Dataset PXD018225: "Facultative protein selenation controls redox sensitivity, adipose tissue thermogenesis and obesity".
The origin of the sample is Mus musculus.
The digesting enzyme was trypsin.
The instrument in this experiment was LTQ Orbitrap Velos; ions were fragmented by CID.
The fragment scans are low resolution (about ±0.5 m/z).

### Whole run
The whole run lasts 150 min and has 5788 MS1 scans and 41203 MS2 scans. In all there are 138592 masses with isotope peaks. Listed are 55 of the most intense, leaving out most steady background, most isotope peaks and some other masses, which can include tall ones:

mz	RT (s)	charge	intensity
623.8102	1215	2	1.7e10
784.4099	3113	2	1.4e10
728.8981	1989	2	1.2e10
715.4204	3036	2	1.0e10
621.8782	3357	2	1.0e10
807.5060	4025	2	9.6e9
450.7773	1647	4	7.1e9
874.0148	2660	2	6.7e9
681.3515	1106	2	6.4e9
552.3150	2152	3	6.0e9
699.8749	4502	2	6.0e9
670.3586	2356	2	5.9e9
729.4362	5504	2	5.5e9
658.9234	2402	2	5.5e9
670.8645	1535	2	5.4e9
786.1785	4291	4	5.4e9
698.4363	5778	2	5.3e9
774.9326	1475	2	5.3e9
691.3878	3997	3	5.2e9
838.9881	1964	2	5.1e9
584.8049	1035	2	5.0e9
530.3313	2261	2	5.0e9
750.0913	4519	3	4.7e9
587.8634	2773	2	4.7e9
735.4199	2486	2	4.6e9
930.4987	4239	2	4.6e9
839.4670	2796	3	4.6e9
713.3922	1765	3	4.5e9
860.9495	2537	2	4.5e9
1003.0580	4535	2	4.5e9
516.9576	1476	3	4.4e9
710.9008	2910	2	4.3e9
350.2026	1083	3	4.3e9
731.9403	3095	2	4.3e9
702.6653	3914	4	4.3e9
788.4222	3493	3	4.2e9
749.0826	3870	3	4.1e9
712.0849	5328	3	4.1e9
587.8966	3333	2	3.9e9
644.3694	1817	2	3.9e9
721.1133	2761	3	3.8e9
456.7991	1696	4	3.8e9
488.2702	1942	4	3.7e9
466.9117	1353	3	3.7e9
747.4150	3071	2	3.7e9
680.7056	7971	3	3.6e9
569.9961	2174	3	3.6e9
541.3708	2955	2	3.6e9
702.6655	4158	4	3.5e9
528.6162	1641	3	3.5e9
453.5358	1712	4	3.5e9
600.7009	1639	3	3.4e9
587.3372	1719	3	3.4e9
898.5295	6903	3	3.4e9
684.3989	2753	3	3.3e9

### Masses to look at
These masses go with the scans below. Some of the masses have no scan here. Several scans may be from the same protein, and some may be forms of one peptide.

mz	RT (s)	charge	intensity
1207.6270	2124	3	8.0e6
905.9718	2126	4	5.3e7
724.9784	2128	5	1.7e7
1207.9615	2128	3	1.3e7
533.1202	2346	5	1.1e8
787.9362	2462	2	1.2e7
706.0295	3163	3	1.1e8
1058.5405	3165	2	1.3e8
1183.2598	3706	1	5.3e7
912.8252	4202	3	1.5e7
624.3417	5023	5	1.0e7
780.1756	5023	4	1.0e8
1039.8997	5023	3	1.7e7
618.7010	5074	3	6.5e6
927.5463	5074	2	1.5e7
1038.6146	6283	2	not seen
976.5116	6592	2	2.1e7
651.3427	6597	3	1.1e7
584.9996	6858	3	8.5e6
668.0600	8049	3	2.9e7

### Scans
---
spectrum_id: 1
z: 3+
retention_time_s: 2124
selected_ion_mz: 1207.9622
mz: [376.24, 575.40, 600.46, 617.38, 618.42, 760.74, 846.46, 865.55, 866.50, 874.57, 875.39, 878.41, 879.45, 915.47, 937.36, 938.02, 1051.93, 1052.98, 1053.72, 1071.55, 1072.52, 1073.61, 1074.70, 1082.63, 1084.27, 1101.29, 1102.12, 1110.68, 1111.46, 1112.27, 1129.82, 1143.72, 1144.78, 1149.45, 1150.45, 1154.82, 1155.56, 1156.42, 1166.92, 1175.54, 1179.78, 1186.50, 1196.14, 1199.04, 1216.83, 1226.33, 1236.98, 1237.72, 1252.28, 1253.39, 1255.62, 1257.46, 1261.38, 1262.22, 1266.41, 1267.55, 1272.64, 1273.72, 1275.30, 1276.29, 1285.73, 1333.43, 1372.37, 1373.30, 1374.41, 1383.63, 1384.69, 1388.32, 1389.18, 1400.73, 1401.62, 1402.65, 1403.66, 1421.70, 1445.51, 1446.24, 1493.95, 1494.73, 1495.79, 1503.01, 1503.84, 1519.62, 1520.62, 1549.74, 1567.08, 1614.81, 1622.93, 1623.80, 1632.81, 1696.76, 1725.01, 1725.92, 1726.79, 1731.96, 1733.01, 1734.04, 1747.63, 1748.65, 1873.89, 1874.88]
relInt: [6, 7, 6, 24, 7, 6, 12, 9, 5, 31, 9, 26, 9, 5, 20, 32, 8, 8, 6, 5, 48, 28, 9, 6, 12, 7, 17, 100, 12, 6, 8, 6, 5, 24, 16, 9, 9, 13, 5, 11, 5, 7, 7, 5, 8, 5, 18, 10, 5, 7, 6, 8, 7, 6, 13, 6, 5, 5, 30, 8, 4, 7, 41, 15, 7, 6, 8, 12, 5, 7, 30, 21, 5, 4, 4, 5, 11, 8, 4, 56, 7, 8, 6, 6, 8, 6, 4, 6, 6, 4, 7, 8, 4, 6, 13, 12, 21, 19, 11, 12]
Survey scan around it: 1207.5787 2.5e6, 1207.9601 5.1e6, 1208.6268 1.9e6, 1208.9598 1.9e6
Call: [TMT6plex]-GSSNTSDRDLAGELDK[TMT6plex]DETVPENDQIK[TMT6plex] picked at isotope +1
Confidence in the match: 0.98
Protein: A-kinase anchor protein 1, mitochondrial (Akap1, O08715)
Peak annotations: {"1110.68": "b17 2+", "1503.01": "b24 2+", "1072.52": "y7", "1372.37": "y20 2+", "874.57": "b15 2+", "1275.30": "b20 2+", "1401.62": "y10", "1073.61": "y7 13C", "878.41": "b7", "1149.45": "b9", "617.38": "y3", "1747.63": "b15", "1402.65": "y10 13C", "937.36": "y12 2+", "1748.65": "b15 13C", "1236.98": "y18 2+", "1150.45": "b9 13C", "1874.88": "y12 13C", "1388.32": "b22 2+", "846.46": "y5", "1873.89": "y12", "1175.54": "b18 2+", "865.55": "b15-H2O 2+", "879.45": "b7 13C", "1567.08": "b25 2+", "1052.98": "b16 2+", "1519.62": "b13", "1384.69": "y10-NH3", "618.42": "y3 13C", "1383.63": "y10-H2O", "376.24": "y1", "1632.81": "b14", "1255.62": "y9-NH3", "1520.62": "b13 13C", "1272.64": "y9", "1273.72": "y9 13C"}

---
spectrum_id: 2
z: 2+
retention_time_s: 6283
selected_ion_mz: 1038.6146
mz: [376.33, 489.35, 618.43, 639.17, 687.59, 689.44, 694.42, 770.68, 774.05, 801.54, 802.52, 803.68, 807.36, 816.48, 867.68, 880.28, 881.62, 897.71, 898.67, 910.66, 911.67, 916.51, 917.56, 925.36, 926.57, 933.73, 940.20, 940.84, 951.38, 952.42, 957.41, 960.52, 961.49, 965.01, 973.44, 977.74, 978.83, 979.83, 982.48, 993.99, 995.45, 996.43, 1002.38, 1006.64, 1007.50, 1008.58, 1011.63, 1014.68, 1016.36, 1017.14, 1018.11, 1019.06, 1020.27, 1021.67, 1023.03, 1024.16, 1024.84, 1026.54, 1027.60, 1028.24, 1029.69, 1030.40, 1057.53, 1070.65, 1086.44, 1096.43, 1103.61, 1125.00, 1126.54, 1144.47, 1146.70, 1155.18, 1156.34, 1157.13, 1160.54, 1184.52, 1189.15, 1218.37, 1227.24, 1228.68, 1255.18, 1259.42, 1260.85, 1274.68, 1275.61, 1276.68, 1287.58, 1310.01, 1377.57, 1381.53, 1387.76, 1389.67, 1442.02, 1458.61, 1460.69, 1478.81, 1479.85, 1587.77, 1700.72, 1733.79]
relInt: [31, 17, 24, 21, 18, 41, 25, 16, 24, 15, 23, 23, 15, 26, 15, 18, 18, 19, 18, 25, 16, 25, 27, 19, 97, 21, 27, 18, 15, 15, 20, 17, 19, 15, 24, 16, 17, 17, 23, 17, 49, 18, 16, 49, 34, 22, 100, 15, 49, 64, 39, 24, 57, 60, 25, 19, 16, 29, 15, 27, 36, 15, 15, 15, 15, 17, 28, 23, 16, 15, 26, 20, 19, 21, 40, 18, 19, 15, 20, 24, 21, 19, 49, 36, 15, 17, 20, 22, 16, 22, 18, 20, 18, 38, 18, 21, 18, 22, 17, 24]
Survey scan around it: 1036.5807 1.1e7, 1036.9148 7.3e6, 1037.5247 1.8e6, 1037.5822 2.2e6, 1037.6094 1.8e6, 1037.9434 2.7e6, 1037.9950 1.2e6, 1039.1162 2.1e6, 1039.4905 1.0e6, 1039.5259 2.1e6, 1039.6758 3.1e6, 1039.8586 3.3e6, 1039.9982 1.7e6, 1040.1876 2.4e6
Call: [TMT6plex]-IFQALNGATDEVVLK[TMT6plex]
Confidence in the match: 0.99
Protein: Procollagen-lysine,2-oxoglutarate 5-dioxygenase 2 (Plod2, Q9R0B9)
Peak annotations: {"1260.85": "b10", "689.44": "b4", "1160.54": "y9", "1458.61": "y12", "1029.69": "precursor-H2O 2+", "1274.68": "y10", "376.33": "y1", "1026.54": "b8-H2O", "1103.61": "y8", "816.48": "y5", "916.51": "b6", "694.42": "y11 2+", "1733.79": "y14", "618.43": "b3", "973.44": "b7", "802.52": "b5", "1587.77": "b13", "1389.67": "b11", "1387.76": "y11", "687.59": "y4", "1700.72": "b14", "489.35": "y2", "867.68": "y14 2+", "1275.61": "y10 13C", "1027.60": "b8-H2O 13C"}

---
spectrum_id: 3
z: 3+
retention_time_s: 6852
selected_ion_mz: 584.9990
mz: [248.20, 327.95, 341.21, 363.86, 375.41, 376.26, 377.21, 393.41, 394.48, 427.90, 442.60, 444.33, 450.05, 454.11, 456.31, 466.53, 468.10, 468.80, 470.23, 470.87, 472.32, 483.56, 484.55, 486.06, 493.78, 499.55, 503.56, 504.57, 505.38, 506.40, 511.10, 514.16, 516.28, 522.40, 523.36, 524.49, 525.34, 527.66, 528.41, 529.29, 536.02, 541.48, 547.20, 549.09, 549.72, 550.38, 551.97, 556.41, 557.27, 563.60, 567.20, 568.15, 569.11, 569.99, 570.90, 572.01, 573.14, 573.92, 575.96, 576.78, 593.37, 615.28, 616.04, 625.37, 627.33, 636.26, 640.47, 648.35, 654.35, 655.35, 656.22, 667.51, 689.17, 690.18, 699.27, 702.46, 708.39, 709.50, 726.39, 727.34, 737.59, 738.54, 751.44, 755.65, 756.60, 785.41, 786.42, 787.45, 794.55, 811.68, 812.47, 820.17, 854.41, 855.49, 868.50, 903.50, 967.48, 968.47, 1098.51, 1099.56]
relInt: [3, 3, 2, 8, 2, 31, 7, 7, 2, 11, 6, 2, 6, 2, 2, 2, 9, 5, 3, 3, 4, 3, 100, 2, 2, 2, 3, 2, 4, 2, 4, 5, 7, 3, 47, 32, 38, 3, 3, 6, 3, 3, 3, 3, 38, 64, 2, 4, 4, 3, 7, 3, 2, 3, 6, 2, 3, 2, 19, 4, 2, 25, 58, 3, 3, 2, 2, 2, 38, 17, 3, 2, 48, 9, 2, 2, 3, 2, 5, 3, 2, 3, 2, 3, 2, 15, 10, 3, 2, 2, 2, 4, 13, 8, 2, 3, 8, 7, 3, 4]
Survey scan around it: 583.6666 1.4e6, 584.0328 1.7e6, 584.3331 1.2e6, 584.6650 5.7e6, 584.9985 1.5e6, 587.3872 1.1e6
Call: [TMT6plex]-NPWVQIMMFK[TMT6plex] picked at isotope +1
Confidence in the match: 0.99
Protein: Small ribosomal subunit protein mS25 (Mrps25, Q9D125)
Peak annotations: {"484.55": "b6 2+", "689.17": "b9 2+", "523.36": "y2", "549.72": "b7 2+", "654.35": "y3", "376.26": "y1", "615.28": "b8 2+", "655.35": "y3 13C", "785.41": "y4", "854.41": "b5", "427.90": "b5 2+", "363.86": "b4 2+", "967.48": "b6", "855.49": "b5 13C", "377.21": "y1 13C", "726.39": "b4", "1098.51": "b7", "727.34": "b4 13C", "708.39": "b4-H2O", "627.33": "b3"}

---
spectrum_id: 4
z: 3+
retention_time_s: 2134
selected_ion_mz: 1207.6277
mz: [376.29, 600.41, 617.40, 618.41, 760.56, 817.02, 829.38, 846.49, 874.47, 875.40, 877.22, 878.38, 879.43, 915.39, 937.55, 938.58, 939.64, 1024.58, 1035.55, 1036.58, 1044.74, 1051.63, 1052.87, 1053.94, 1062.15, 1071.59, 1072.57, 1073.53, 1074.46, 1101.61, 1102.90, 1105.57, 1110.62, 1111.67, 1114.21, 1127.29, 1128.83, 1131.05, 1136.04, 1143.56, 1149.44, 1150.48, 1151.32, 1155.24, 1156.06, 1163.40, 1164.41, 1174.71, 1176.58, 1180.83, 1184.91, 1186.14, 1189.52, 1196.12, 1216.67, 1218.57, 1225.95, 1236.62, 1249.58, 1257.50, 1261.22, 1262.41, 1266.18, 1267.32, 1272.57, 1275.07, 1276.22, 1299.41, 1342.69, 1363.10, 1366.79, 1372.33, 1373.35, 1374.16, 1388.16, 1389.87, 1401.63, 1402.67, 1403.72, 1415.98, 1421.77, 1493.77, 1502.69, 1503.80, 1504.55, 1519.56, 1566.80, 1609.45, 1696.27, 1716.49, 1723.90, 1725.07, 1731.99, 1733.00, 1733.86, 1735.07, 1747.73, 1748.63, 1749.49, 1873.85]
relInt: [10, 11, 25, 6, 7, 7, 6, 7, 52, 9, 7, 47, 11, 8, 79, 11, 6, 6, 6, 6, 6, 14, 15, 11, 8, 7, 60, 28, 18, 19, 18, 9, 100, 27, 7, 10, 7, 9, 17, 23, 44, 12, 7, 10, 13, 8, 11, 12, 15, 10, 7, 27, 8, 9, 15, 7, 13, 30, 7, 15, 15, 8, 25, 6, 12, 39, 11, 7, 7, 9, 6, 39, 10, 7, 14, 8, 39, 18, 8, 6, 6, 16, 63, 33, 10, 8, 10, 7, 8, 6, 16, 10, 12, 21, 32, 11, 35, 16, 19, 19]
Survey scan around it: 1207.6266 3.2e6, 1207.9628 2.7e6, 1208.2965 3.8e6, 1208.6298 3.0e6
Call: [TMT6plex]-GSSNTSDRDLAGELDK[TMT6plex]DETVPENDQIK[TMT6plex]
Confidence in the match: 0.99
Protein: A-kinase anchor protein 1, mitochondrial (Akap1, O08715)
Peak annotations: {"1110.62": "b17 2+", "937.55": "y12 2+", "1502.69": "b24 2+", "1072.57": "y7", "874.47": "b15 2+", "878.38": "b7", "1149.44": "b9", "1275.07": "b20 2+", "1372.33": "y20 2+", "1401.63": "y10", "1747.73": "b15", "1236.62": "y18 2+", "1073.53": "y7 13C", "1266.18": "b20-H2O 2+", "617.40": "y3", "1101.61": "b17-H2O 2+", "1873.85": "y12", "1402.67": "y10 13C", "1493.77": "b24-H2O 2+", "1748.63": "b15 13C", "1052.87": "b16 2+", "1216.67": "b19-H2O 2+", "1388.16": "b22 2+", "1051.63": "y14 2+", "1225.95": "b19 2+", "1272.57": "y9", "1150.48": "b9 13C", "879.43": "b7 13C", "600.41": "y3-NH3", "376.29": "y1", "1566.80": "b25 2+", "1363.10": "y20-H2O 2+", "1519.56": "b13", "915.39": "y20 3+", "760.56": "b13 2+", "846.49": "y5", "817.02": "b14 2+", "829.38": "y5-NH3", "618.41": "y3 13C"}

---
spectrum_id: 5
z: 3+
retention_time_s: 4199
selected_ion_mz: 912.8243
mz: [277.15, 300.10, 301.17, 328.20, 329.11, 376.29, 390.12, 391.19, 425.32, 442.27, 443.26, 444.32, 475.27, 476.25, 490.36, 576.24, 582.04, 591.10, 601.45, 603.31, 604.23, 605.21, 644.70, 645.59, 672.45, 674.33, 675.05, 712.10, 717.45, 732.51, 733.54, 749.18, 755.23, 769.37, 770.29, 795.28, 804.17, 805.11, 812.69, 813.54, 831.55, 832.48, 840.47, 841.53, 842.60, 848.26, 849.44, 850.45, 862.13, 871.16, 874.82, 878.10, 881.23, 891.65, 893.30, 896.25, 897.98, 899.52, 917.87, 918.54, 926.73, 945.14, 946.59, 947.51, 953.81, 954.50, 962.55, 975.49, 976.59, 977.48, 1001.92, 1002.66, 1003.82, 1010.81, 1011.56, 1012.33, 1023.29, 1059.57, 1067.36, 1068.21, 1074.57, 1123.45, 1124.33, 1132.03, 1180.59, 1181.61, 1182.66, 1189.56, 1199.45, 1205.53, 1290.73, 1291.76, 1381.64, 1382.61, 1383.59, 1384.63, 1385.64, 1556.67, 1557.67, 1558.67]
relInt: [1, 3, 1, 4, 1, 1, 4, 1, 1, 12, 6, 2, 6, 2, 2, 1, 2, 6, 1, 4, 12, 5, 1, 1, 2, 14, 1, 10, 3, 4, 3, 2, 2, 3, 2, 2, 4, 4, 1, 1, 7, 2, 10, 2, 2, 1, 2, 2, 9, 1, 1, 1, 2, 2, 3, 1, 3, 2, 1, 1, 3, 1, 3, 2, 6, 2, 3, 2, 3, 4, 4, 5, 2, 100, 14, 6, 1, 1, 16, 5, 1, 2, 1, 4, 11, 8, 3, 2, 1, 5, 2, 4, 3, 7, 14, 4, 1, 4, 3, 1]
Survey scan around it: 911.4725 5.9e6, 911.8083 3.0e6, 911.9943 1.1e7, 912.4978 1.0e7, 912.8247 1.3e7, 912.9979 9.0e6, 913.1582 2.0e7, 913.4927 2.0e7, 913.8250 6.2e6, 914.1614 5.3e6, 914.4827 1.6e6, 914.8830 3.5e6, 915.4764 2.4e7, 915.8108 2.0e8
Call: C[Nethylmaleimide]VFELPAENAK[TMT6plex]PHDVEINK[TMT6plex]
Confidence in the match: 0.99
Protein: Vesicle-associated membrane protein-associated protein B (Vapb, Q9QY76)
Peak annotations: {"1010.81": "y14 2+", "1067.36": "y15 2+", "674.33": "y14 3+", "604.23": "b4", "1180.59": "y8", "712.10": "y15 3+ or b16 3+", "862.13": "y11 2+", "1181.61": "y8 13C", "831.55": "y5", "475.27": "b3", "605.21": "b4 13C", "328.20": "b2", "603.31": "y3", "805.11": "y10 2+", "732.51": "y4", "946.59": "y6", "926.73": "y12 2+", "300.10": "a2", "717.45": "b5", "832.48": "y5 13C", "947.51": "y6 13C", "476.25": "b3 13C"}

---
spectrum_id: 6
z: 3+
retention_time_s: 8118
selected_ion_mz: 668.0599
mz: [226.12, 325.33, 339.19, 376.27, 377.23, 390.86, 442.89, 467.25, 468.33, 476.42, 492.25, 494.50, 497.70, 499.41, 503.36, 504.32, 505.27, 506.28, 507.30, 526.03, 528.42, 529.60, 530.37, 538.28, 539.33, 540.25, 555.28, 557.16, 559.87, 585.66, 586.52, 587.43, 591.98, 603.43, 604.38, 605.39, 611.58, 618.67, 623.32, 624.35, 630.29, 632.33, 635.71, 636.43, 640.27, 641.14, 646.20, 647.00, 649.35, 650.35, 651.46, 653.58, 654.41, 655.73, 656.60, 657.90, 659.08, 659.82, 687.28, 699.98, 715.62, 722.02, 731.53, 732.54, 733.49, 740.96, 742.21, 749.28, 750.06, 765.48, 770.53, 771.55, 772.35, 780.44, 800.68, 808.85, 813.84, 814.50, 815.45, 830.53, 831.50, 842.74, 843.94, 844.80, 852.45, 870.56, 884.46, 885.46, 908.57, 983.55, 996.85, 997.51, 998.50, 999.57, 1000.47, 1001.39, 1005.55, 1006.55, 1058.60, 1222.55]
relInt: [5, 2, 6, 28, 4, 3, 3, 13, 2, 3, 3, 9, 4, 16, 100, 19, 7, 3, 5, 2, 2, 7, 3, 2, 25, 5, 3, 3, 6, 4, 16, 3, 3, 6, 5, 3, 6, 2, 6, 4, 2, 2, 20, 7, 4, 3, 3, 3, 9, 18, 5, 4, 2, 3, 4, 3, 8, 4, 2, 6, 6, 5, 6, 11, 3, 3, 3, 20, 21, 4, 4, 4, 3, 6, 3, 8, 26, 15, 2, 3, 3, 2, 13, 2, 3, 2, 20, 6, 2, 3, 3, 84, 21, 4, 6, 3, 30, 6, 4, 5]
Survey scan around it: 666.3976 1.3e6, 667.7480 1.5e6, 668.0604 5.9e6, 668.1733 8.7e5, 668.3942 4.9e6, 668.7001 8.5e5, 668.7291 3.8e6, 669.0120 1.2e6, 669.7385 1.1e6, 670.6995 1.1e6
Call: [TMT6plex]-FVFFNIPQIQYK[TMT6plex]
Confidence in the match: 0.99
Protein: Small ribosomal subunit protein mS25 (Mrps25, Q9D125)
Peak annotations: {"503.36": "y6 2+", "997.51": "b6", "1005.55": "y6", "376.27": "y1", "813.84": "b11 2+ or y11 2+", "539.33": "y2", "998.50": "b6 13C", "884.46": "b5", "650.35": "y3-NH3", "499.41": "b6 2+", "732.54": "b10 2+", "649.35": "y3-H2O", "559.87": "y7 2+", "623.32": "b3", "780.44": "y4", "885.46": "b5 13C", "1006.55": "y6 13C", "651.46": "y3-NH3 13C", "540.25": "y2 13C", "908.57": "y5"}

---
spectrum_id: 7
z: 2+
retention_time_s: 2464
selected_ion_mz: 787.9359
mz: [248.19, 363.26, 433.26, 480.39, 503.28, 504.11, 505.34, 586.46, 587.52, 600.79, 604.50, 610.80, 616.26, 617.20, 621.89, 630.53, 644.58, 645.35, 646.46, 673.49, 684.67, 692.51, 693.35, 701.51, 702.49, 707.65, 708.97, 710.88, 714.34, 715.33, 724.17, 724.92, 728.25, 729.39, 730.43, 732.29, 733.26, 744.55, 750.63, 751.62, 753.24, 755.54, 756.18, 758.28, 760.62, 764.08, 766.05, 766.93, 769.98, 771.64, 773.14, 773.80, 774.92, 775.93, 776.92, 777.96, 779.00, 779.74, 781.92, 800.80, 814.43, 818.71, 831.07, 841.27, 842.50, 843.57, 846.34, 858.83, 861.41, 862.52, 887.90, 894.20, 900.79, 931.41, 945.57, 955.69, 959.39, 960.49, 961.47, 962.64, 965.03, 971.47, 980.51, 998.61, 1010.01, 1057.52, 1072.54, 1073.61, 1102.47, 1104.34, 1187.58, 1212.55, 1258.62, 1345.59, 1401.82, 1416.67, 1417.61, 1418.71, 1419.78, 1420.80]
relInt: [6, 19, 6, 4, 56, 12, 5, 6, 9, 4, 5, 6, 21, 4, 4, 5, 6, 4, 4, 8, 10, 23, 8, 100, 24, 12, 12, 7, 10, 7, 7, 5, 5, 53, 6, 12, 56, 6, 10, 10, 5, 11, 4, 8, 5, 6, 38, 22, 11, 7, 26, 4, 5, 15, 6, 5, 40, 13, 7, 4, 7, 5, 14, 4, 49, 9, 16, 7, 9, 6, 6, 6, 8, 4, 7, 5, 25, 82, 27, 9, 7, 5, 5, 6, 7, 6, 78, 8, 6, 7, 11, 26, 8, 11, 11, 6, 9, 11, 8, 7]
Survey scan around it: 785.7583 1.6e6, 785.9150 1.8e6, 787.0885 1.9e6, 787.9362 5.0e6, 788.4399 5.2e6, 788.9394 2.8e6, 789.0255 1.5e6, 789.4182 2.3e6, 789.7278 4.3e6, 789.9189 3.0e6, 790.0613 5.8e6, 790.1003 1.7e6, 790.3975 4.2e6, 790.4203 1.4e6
Call: [TMT6plex]-SADLLLPSADTSR
Confidence in the match: 0.99
Protein: Ankyrin repeat and SAM domain-containing protein 1A (Anks1a, P59672)
Peak annotations: {"1072.54": "y10", "733.26": "y7", "503.28": "b3", "729.39": "b5", "842.50": "b6", "779.00": "precursor-H2O 2+", "1212.55": "b10", "959.39": "y9", "616.26": "b4", "363.26": "y3", "846.34": "y8", "504.11": "b3 13C", "1187.58": "y11", "843.57": "b6 13C", "1258.62": "y12", "1073.61": "y10 13C", "814.43": "a6", "730.43": "b5 13C", "480.39": "y9 2+", "617.20": "b4 13C"}

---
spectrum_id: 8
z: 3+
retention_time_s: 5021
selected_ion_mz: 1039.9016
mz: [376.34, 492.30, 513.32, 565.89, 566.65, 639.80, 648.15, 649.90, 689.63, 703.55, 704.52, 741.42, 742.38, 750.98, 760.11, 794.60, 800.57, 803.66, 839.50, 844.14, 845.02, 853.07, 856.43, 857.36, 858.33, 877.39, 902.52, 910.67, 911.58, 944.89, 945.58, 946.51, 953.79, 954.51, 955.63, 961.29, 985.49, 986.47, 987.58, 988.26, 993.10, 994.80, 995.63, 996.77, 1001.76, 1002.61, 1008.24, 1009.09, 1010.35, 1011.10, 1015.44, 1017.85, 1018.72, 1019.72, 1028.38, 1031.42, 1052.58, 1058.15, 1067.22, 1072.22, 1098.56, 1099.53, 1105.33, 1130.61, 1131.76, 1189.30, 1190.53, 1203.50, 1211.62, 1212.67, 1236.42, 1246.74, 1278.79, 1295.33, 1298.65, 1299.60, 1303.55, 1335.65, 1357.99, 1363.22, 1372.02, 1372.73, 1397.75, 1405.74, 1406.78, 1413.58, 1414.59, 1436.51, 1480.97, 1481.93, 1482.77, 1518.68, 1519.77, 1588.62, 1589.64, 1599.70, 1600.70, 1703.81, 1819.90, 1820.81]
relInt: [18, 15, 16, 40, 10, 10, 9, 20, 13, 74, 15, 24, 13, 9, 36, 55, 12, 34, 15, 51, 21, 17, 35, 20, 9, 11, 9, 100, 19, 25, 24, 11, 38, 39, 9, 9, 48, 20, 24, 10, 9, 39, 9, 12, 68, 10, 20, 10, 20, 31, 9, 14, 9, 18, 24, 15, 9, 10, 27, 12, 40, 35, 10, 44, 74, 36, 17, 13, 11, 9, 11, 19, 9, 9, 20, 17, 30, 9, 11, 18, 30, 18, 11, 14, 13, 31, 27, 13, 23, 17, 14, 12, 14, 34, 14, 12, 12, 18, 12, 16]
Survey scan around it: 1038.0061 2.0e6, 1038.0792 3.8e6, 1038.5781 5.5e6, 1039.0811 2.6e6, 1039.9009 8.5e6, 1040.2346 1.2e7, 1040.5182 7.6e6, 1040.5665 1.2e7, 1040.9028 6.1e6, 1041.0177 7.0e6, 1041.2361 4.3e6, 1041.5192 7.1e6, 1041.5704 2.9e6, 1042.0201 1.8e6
Call: [TMT6plex]-K[TMT6plex]EEVADFQLSVDSLLEDNNHK[TMT6plex]
Confidence in the match: 0.99
Protein: Probable arginine--tRNA ligase, mitochondrial (Rars2, Q3U186)
Peak annotations: {"910.67": "b12 2+", "1131.76": "b16 2+", "703.55": "b8 2+", "1001.76": "b14-H2O 2+", "794.60": "b10-H2O 2+", "985.49": "y6", "1130.61": "b6", "1098.56": "y7", "565.89": "b6 2+", "954.51": "b13 2+", "994.80": "y15 2+", "1189.30": "b17 2+", "760.11": "b9 2+", "856.43": "y5", "1099.53": "y7 13C", "803.66": "b10 2+", "1413.58": "y10", "1303.55": "b19 2+", "1372.02": "b20 2+", "1067.22": "b15 2+", "1414.59": "y10 13C", "987.58": "a5", "741.42": "y4", "857.36": "y5 13C", "649.90": "y9 2+", "1298.65": "y9", "986.47": "y6 13C", "376.34": "y1", "853.07": "b11 2+", "1299.60": "y9 13C", "513.32": "y2", "1820.81": "b12 13C", "1405.74": "b8", "742.38": "y4 13C", "1406.78": "b8 13C", "800.57": "y12 2+", "1599.70": "y12", "1600.70": "y12 13C", "1819.90": "b12", "1211.62": "y8", "1058.15": "b15-H2O 2+", "1212.67": "y8 13C"}

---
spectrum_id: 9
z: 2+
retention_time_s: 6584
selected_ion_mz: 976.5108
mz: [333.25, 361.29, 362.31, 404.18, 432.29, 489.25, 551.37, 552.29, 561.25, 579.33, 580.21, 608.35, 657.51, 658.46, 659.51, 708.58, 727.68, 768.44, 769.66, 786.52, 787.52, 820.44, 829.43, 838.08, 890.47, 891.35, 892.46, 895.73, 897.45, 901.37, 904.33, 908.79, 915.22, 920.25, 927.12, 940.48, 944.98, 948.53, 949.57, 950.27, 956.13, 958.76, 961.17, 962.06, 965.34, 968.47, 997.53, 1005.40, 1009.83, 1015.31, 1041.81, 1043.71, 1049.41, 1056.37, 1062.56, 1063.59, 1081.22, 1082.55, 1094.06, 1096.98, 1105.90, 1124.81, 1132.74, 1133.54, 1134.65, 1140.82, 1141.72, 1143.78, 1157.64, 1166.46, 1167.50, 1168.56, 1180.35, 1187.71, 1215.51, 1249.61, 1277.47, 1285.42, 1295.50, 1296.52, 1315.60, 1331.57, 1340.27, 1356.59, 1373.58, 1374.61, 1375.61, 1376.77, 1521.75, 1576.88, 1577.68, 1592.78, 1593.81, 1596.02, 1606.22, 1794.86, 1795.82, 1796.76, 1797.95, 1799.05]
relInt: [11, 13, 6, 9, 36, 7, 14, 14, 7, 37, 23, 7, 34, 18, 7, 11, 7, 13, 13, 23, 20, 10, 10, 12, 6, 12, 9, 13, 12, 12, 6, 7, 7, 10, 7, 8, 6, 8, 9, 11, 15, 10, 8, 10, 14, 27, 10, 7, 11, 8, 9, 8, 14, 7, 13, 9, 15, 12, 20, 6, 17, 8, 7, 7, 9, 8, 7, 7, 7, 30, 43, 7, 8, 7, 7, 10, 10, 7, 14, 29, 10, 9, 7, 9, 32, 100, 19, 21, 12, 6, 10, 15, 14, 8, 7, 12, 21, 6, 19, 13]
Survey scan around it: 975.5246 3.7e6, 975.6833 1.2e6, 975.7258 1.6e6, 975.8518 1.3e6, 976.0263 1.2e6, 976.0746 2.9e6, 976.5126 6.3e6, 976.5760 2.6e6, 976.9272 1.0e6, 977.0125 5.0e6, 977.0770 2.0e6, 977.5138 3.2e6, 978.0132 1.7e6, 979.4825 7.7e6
Call: [TMT6plex]-MAFPC[Nethylmaleimide]FDEPALK[TMT6plex]
Confidence in the match: 0.99
Protein: Endoplasmic reticulum aminopeptidase 1 (Erap1, Q9EQH2)
Peak annotations: {"1374.61": "b9-H2O", "579.33": "b3", "432.29": "b2", "657.51": "y4", "1373.58": "y9", "1166.46": "b7", "786.52": "y5", "1375.61": "b9-H2O 13C", "551.37": "a3", "1295.50": "b8", "768.44": "y5-H2O", "361.29": "b1", "901.37": "y6", "333.25": "a1", "1277.47": "b8-H2O", "1356.59": "y9-NH3", "404.18": "a2", "489.25": "y2", "561.25": "b3-H2O", "1576.88": "b11", "904.33": "b5"}

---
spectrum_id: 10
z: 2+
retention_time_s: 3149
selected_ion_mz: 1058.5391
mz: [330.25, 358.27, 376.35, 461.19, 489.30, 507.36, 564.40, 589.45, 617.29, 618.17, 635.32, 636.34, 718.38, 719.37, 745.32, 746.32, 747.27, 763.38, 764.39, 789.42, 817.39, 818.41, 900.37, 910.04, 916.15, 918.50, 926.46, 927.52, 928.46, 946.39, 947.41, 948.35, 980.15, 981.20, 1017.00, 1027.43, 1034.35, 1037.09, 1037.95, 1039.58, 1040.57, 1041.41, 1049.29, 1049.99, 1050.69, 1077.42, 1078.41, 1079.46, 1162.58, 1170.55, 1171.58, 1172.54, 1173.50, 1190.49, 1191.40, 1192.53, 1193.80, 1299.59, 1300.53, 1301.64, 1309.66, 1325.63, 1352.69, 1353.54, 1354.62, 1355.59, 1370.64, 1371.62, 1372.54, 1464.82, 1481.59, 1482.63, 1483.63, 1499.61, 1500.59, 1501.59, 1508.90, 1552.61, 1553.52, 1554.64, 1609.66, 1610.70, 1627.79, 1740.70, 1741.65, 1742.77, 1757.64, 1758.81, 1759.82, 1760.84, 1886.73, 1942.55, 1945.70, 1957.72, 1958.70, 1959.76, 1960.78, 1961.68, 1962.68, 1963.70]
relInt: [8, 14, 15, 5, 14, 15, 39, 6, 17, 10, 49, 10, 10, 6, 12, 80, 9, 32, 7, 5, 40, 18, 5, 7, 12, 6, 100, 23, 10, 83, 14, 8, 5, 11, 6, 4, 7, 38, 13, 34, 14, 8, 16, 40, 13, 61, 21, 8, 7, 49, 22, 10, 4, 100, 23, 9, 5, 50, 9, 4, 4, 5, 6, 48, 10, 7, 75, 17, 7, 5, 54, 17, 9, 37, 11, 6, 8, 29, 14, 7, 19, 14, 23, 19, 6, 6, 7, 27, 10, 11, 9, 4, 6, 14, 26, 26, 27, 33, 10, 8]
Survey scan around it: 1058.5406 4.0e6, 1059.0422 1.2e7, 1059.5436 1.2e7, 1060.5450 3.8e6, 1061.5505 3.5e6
Call: [TMT6plex]-QMQEAEMIYQAGMK[TMT6plex]
Confidence in the match: 0.99
Protein: Protein sel-1 homolog 1 (Sel1l, Q9Z2G6)
Peak annotations: {"1190.49": "b8", "926.46": "y6", "946.39": "b6", "746.32": "b4", "1370.64": "y10", "1077.42": "b7", "1481.59": "b10", "1299.59": "y9", "1170.55": "y8", "635.32": "y4", "1353.54": "b9", "817.39": "b5", "564.40": "y3", "1499.61": "y11", "1039.58": "y7", "763.38": "y5", "1552.61": "b11", "1758.81": "y13", "1627.79": "y12", "927.52": "y6 13C", "1191.40": "b8 13C", "1171.58": "y8 13C", "1078.41": "b7 13C", "1609.66": "b12", "1740.70": "b13", "818.41": "b5 13C", "617.29": "b3", "1371.62": "y10 13C", "376.35": "y1", "507.36": "y2", "358.27": "b1", "947.41": "b6 13C", "1040.57": "y7 13C", "1553.52": "b11 13C", "489.30": "b2", "745.32": "y5-H2O", "1500.59": "y11 13C", "1354.62": "b9 13C", "1759.82": "y13 13C", "718.38": "a4", "636.34": "y4 13C", "747.27": "b4 13C", "1300.53": "y9 13C", "330.25": "a1", "1162.58": "a8", "764.39": "y5 13C", "918.50": "a6", "1352.69": "y10-H2O", "1741.65": "b13 13C", "789.42": "a5", "461.19": "a2", "1325.63": "a9"}

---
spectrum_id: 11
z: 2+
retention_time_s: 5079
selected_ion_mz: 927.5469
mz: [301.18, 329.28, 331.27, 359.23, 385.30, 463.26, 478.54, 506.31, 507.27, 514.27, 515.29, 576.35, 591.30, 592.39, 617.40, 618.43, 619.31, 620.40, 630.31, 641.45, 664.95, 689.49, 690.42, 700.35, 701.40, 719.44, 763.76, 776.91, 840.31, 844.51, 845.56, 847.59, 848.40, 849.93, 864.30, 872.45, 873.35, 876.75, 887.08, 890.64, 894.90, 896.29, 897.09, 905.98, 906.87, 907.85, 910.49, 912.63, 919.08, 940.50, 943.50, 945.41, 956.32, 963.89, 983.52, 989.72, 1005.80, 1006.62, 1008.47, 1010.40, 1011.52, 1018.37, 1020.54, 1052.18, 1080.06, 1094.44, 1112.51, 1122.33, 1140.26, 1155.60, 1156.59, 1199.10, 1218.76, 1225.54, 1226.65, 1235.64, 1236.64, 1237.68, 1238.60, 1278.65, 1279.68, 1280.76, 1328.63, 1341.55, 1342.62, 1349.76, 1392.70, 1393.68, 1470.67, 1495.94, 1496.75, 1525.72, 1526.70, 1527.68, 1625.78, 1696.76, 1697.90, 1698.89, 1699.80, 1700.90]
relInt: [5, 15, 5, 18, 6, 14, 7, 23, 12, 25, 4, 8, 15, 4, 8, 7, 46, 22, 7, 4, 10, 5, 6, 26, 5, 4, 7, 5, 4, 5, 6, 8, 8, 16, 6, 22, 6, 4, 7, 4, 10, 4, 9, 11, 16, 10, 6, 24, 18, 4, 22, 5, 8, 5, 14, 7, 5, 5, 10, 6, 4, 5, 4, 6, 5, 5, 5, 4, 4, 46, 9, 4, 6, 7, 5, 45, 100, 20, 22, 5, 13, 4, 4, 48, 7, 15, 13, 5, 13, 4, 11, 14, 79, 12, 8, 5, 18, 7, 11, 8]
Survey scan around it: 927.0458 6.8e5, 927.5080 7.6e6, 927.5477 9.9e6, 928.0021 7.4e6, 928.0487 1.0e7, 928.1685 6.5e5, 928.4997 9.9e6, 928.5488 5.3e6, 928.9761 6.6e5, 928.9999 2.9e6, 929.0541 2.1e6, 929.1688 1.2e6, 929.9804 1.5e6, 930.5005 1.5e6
Call: [TMT6plex]-EFLPQYSALISK[TMT6plex]
Confidence in the match: 0.99
Protein: Interferon gamma inducible protein 47 (Ifi47, Q99M59)
Peak annotations: {"619.31": "b3", "1235.64": "y9", "506.31": "b2", "620.40": "b3 13C", "359.23": "b1 or y1-NH3", "591.30": "a3", "463.26": "y2", "847.59": "y6", "576.35": "y3", "1278.65": "b9", "844.51": "b5", "1094.44": "b7", "331.27": "a1", "689.49": "y4", "1495.94": "y11"}

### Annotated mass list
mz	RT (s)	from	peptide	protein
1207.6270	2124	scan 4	[TMT6plex]-GSSNTSDRDLAGELDK[TMT6plex]DETVPENDQIK[TMT6plex]	Akap1
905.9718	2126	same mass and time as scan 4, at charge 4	[TMT6plex]-GSSNTSDRDLAGELDK[TMT6plex]DETVPENDQIK[TMT6plex]	Akap1
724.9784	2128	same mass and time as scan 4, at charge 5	[TMT6plex]-GSSNTSDRDLAGELDK[TMT6plex]DETVPENDQIK[TMT6plex]	Akap1
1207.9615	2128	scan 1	[TMT6plex]-GSSNTSDRDLAGELDK[TMT6plex]DETVPENDQIK[TMT6plex] picked at isotope +1	Akap1
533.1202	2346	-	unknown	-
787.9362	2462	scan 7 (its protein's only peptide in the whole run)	[TMT6plex]-SADLLLPSADTSR	Anks1a (rests on one peptide)
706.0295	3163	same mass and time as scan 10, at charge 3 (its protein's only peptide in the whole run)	[TMT6plex]-QMQEAEMIYQAGMK[TMT6plex]	Sel1l (rests on one peptide)
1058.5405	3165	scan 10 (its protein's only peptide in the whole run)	[TMT6plex]-QMQEAEMIYQAGMK[TMT6plex]	Sel1l (rests on one peptide)
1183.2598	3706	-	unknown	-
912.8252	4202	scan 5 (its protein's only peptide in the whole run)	C[Nethylmaleimide]VFELPAENAK[TMT6plex]PHDVEINK[TMT6plex]	Vapb (rests on one peptide)
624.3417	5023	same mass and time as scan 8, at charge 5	[TMT6plex]-K[TMT6plex]EEVADFQLSVDSLLEDNNHK[TMT6plex]	Rars2
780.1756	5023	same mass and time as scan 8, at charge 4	[TMT6plex]-K[TMT6plex]EEVADFQLSVDSLLEDNNHK[TMT6plex]	Rars2
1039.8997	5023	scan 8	[TMT6plex]-K[TMT6plex]EEVADFQLSVDSLLEDNNHK[TMT6plex]	Rars2
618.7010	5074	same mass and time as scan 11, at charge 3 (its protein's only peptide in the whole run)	[TMT6plex]-EFLPQYSALISK[TMT6plex]	Ifi47 (rests on one peptide)
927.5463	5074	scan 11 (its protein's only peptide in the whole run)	[TMT6plex]-EFLPQYSALISK[TMT6plex]	Ifi47 (rests on one peptide)
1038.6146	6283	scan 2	[TMT6plex]-IFQALNGATDEVVLK[TMT6plex]	Plod2
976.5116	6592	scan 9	[TMT6plex]-MAFPC[Nethylmaleimide]FDEPALK[TMT6plex]	Erap1
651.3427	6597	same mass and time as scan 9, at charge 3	[TMT6plex]-MAFPC[Nethylmaleimide]FDEPALK[TMT6plex]	Erap1
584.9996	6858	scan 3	[TMT6plex]-NPWVQIMMFK[TMT6plex] picked at isotope +1	Mrps25
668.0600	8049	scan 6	[TMT6plex]-FVFFNIPQIQYK[TMT6plex]	Mrps25

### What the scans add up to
- Scans 3 and 6: 2 peptides of Small ribosomal subunit protein mS25 (Mrps25, Q9D125). These scans cover residues 47-68 of its 171 residues.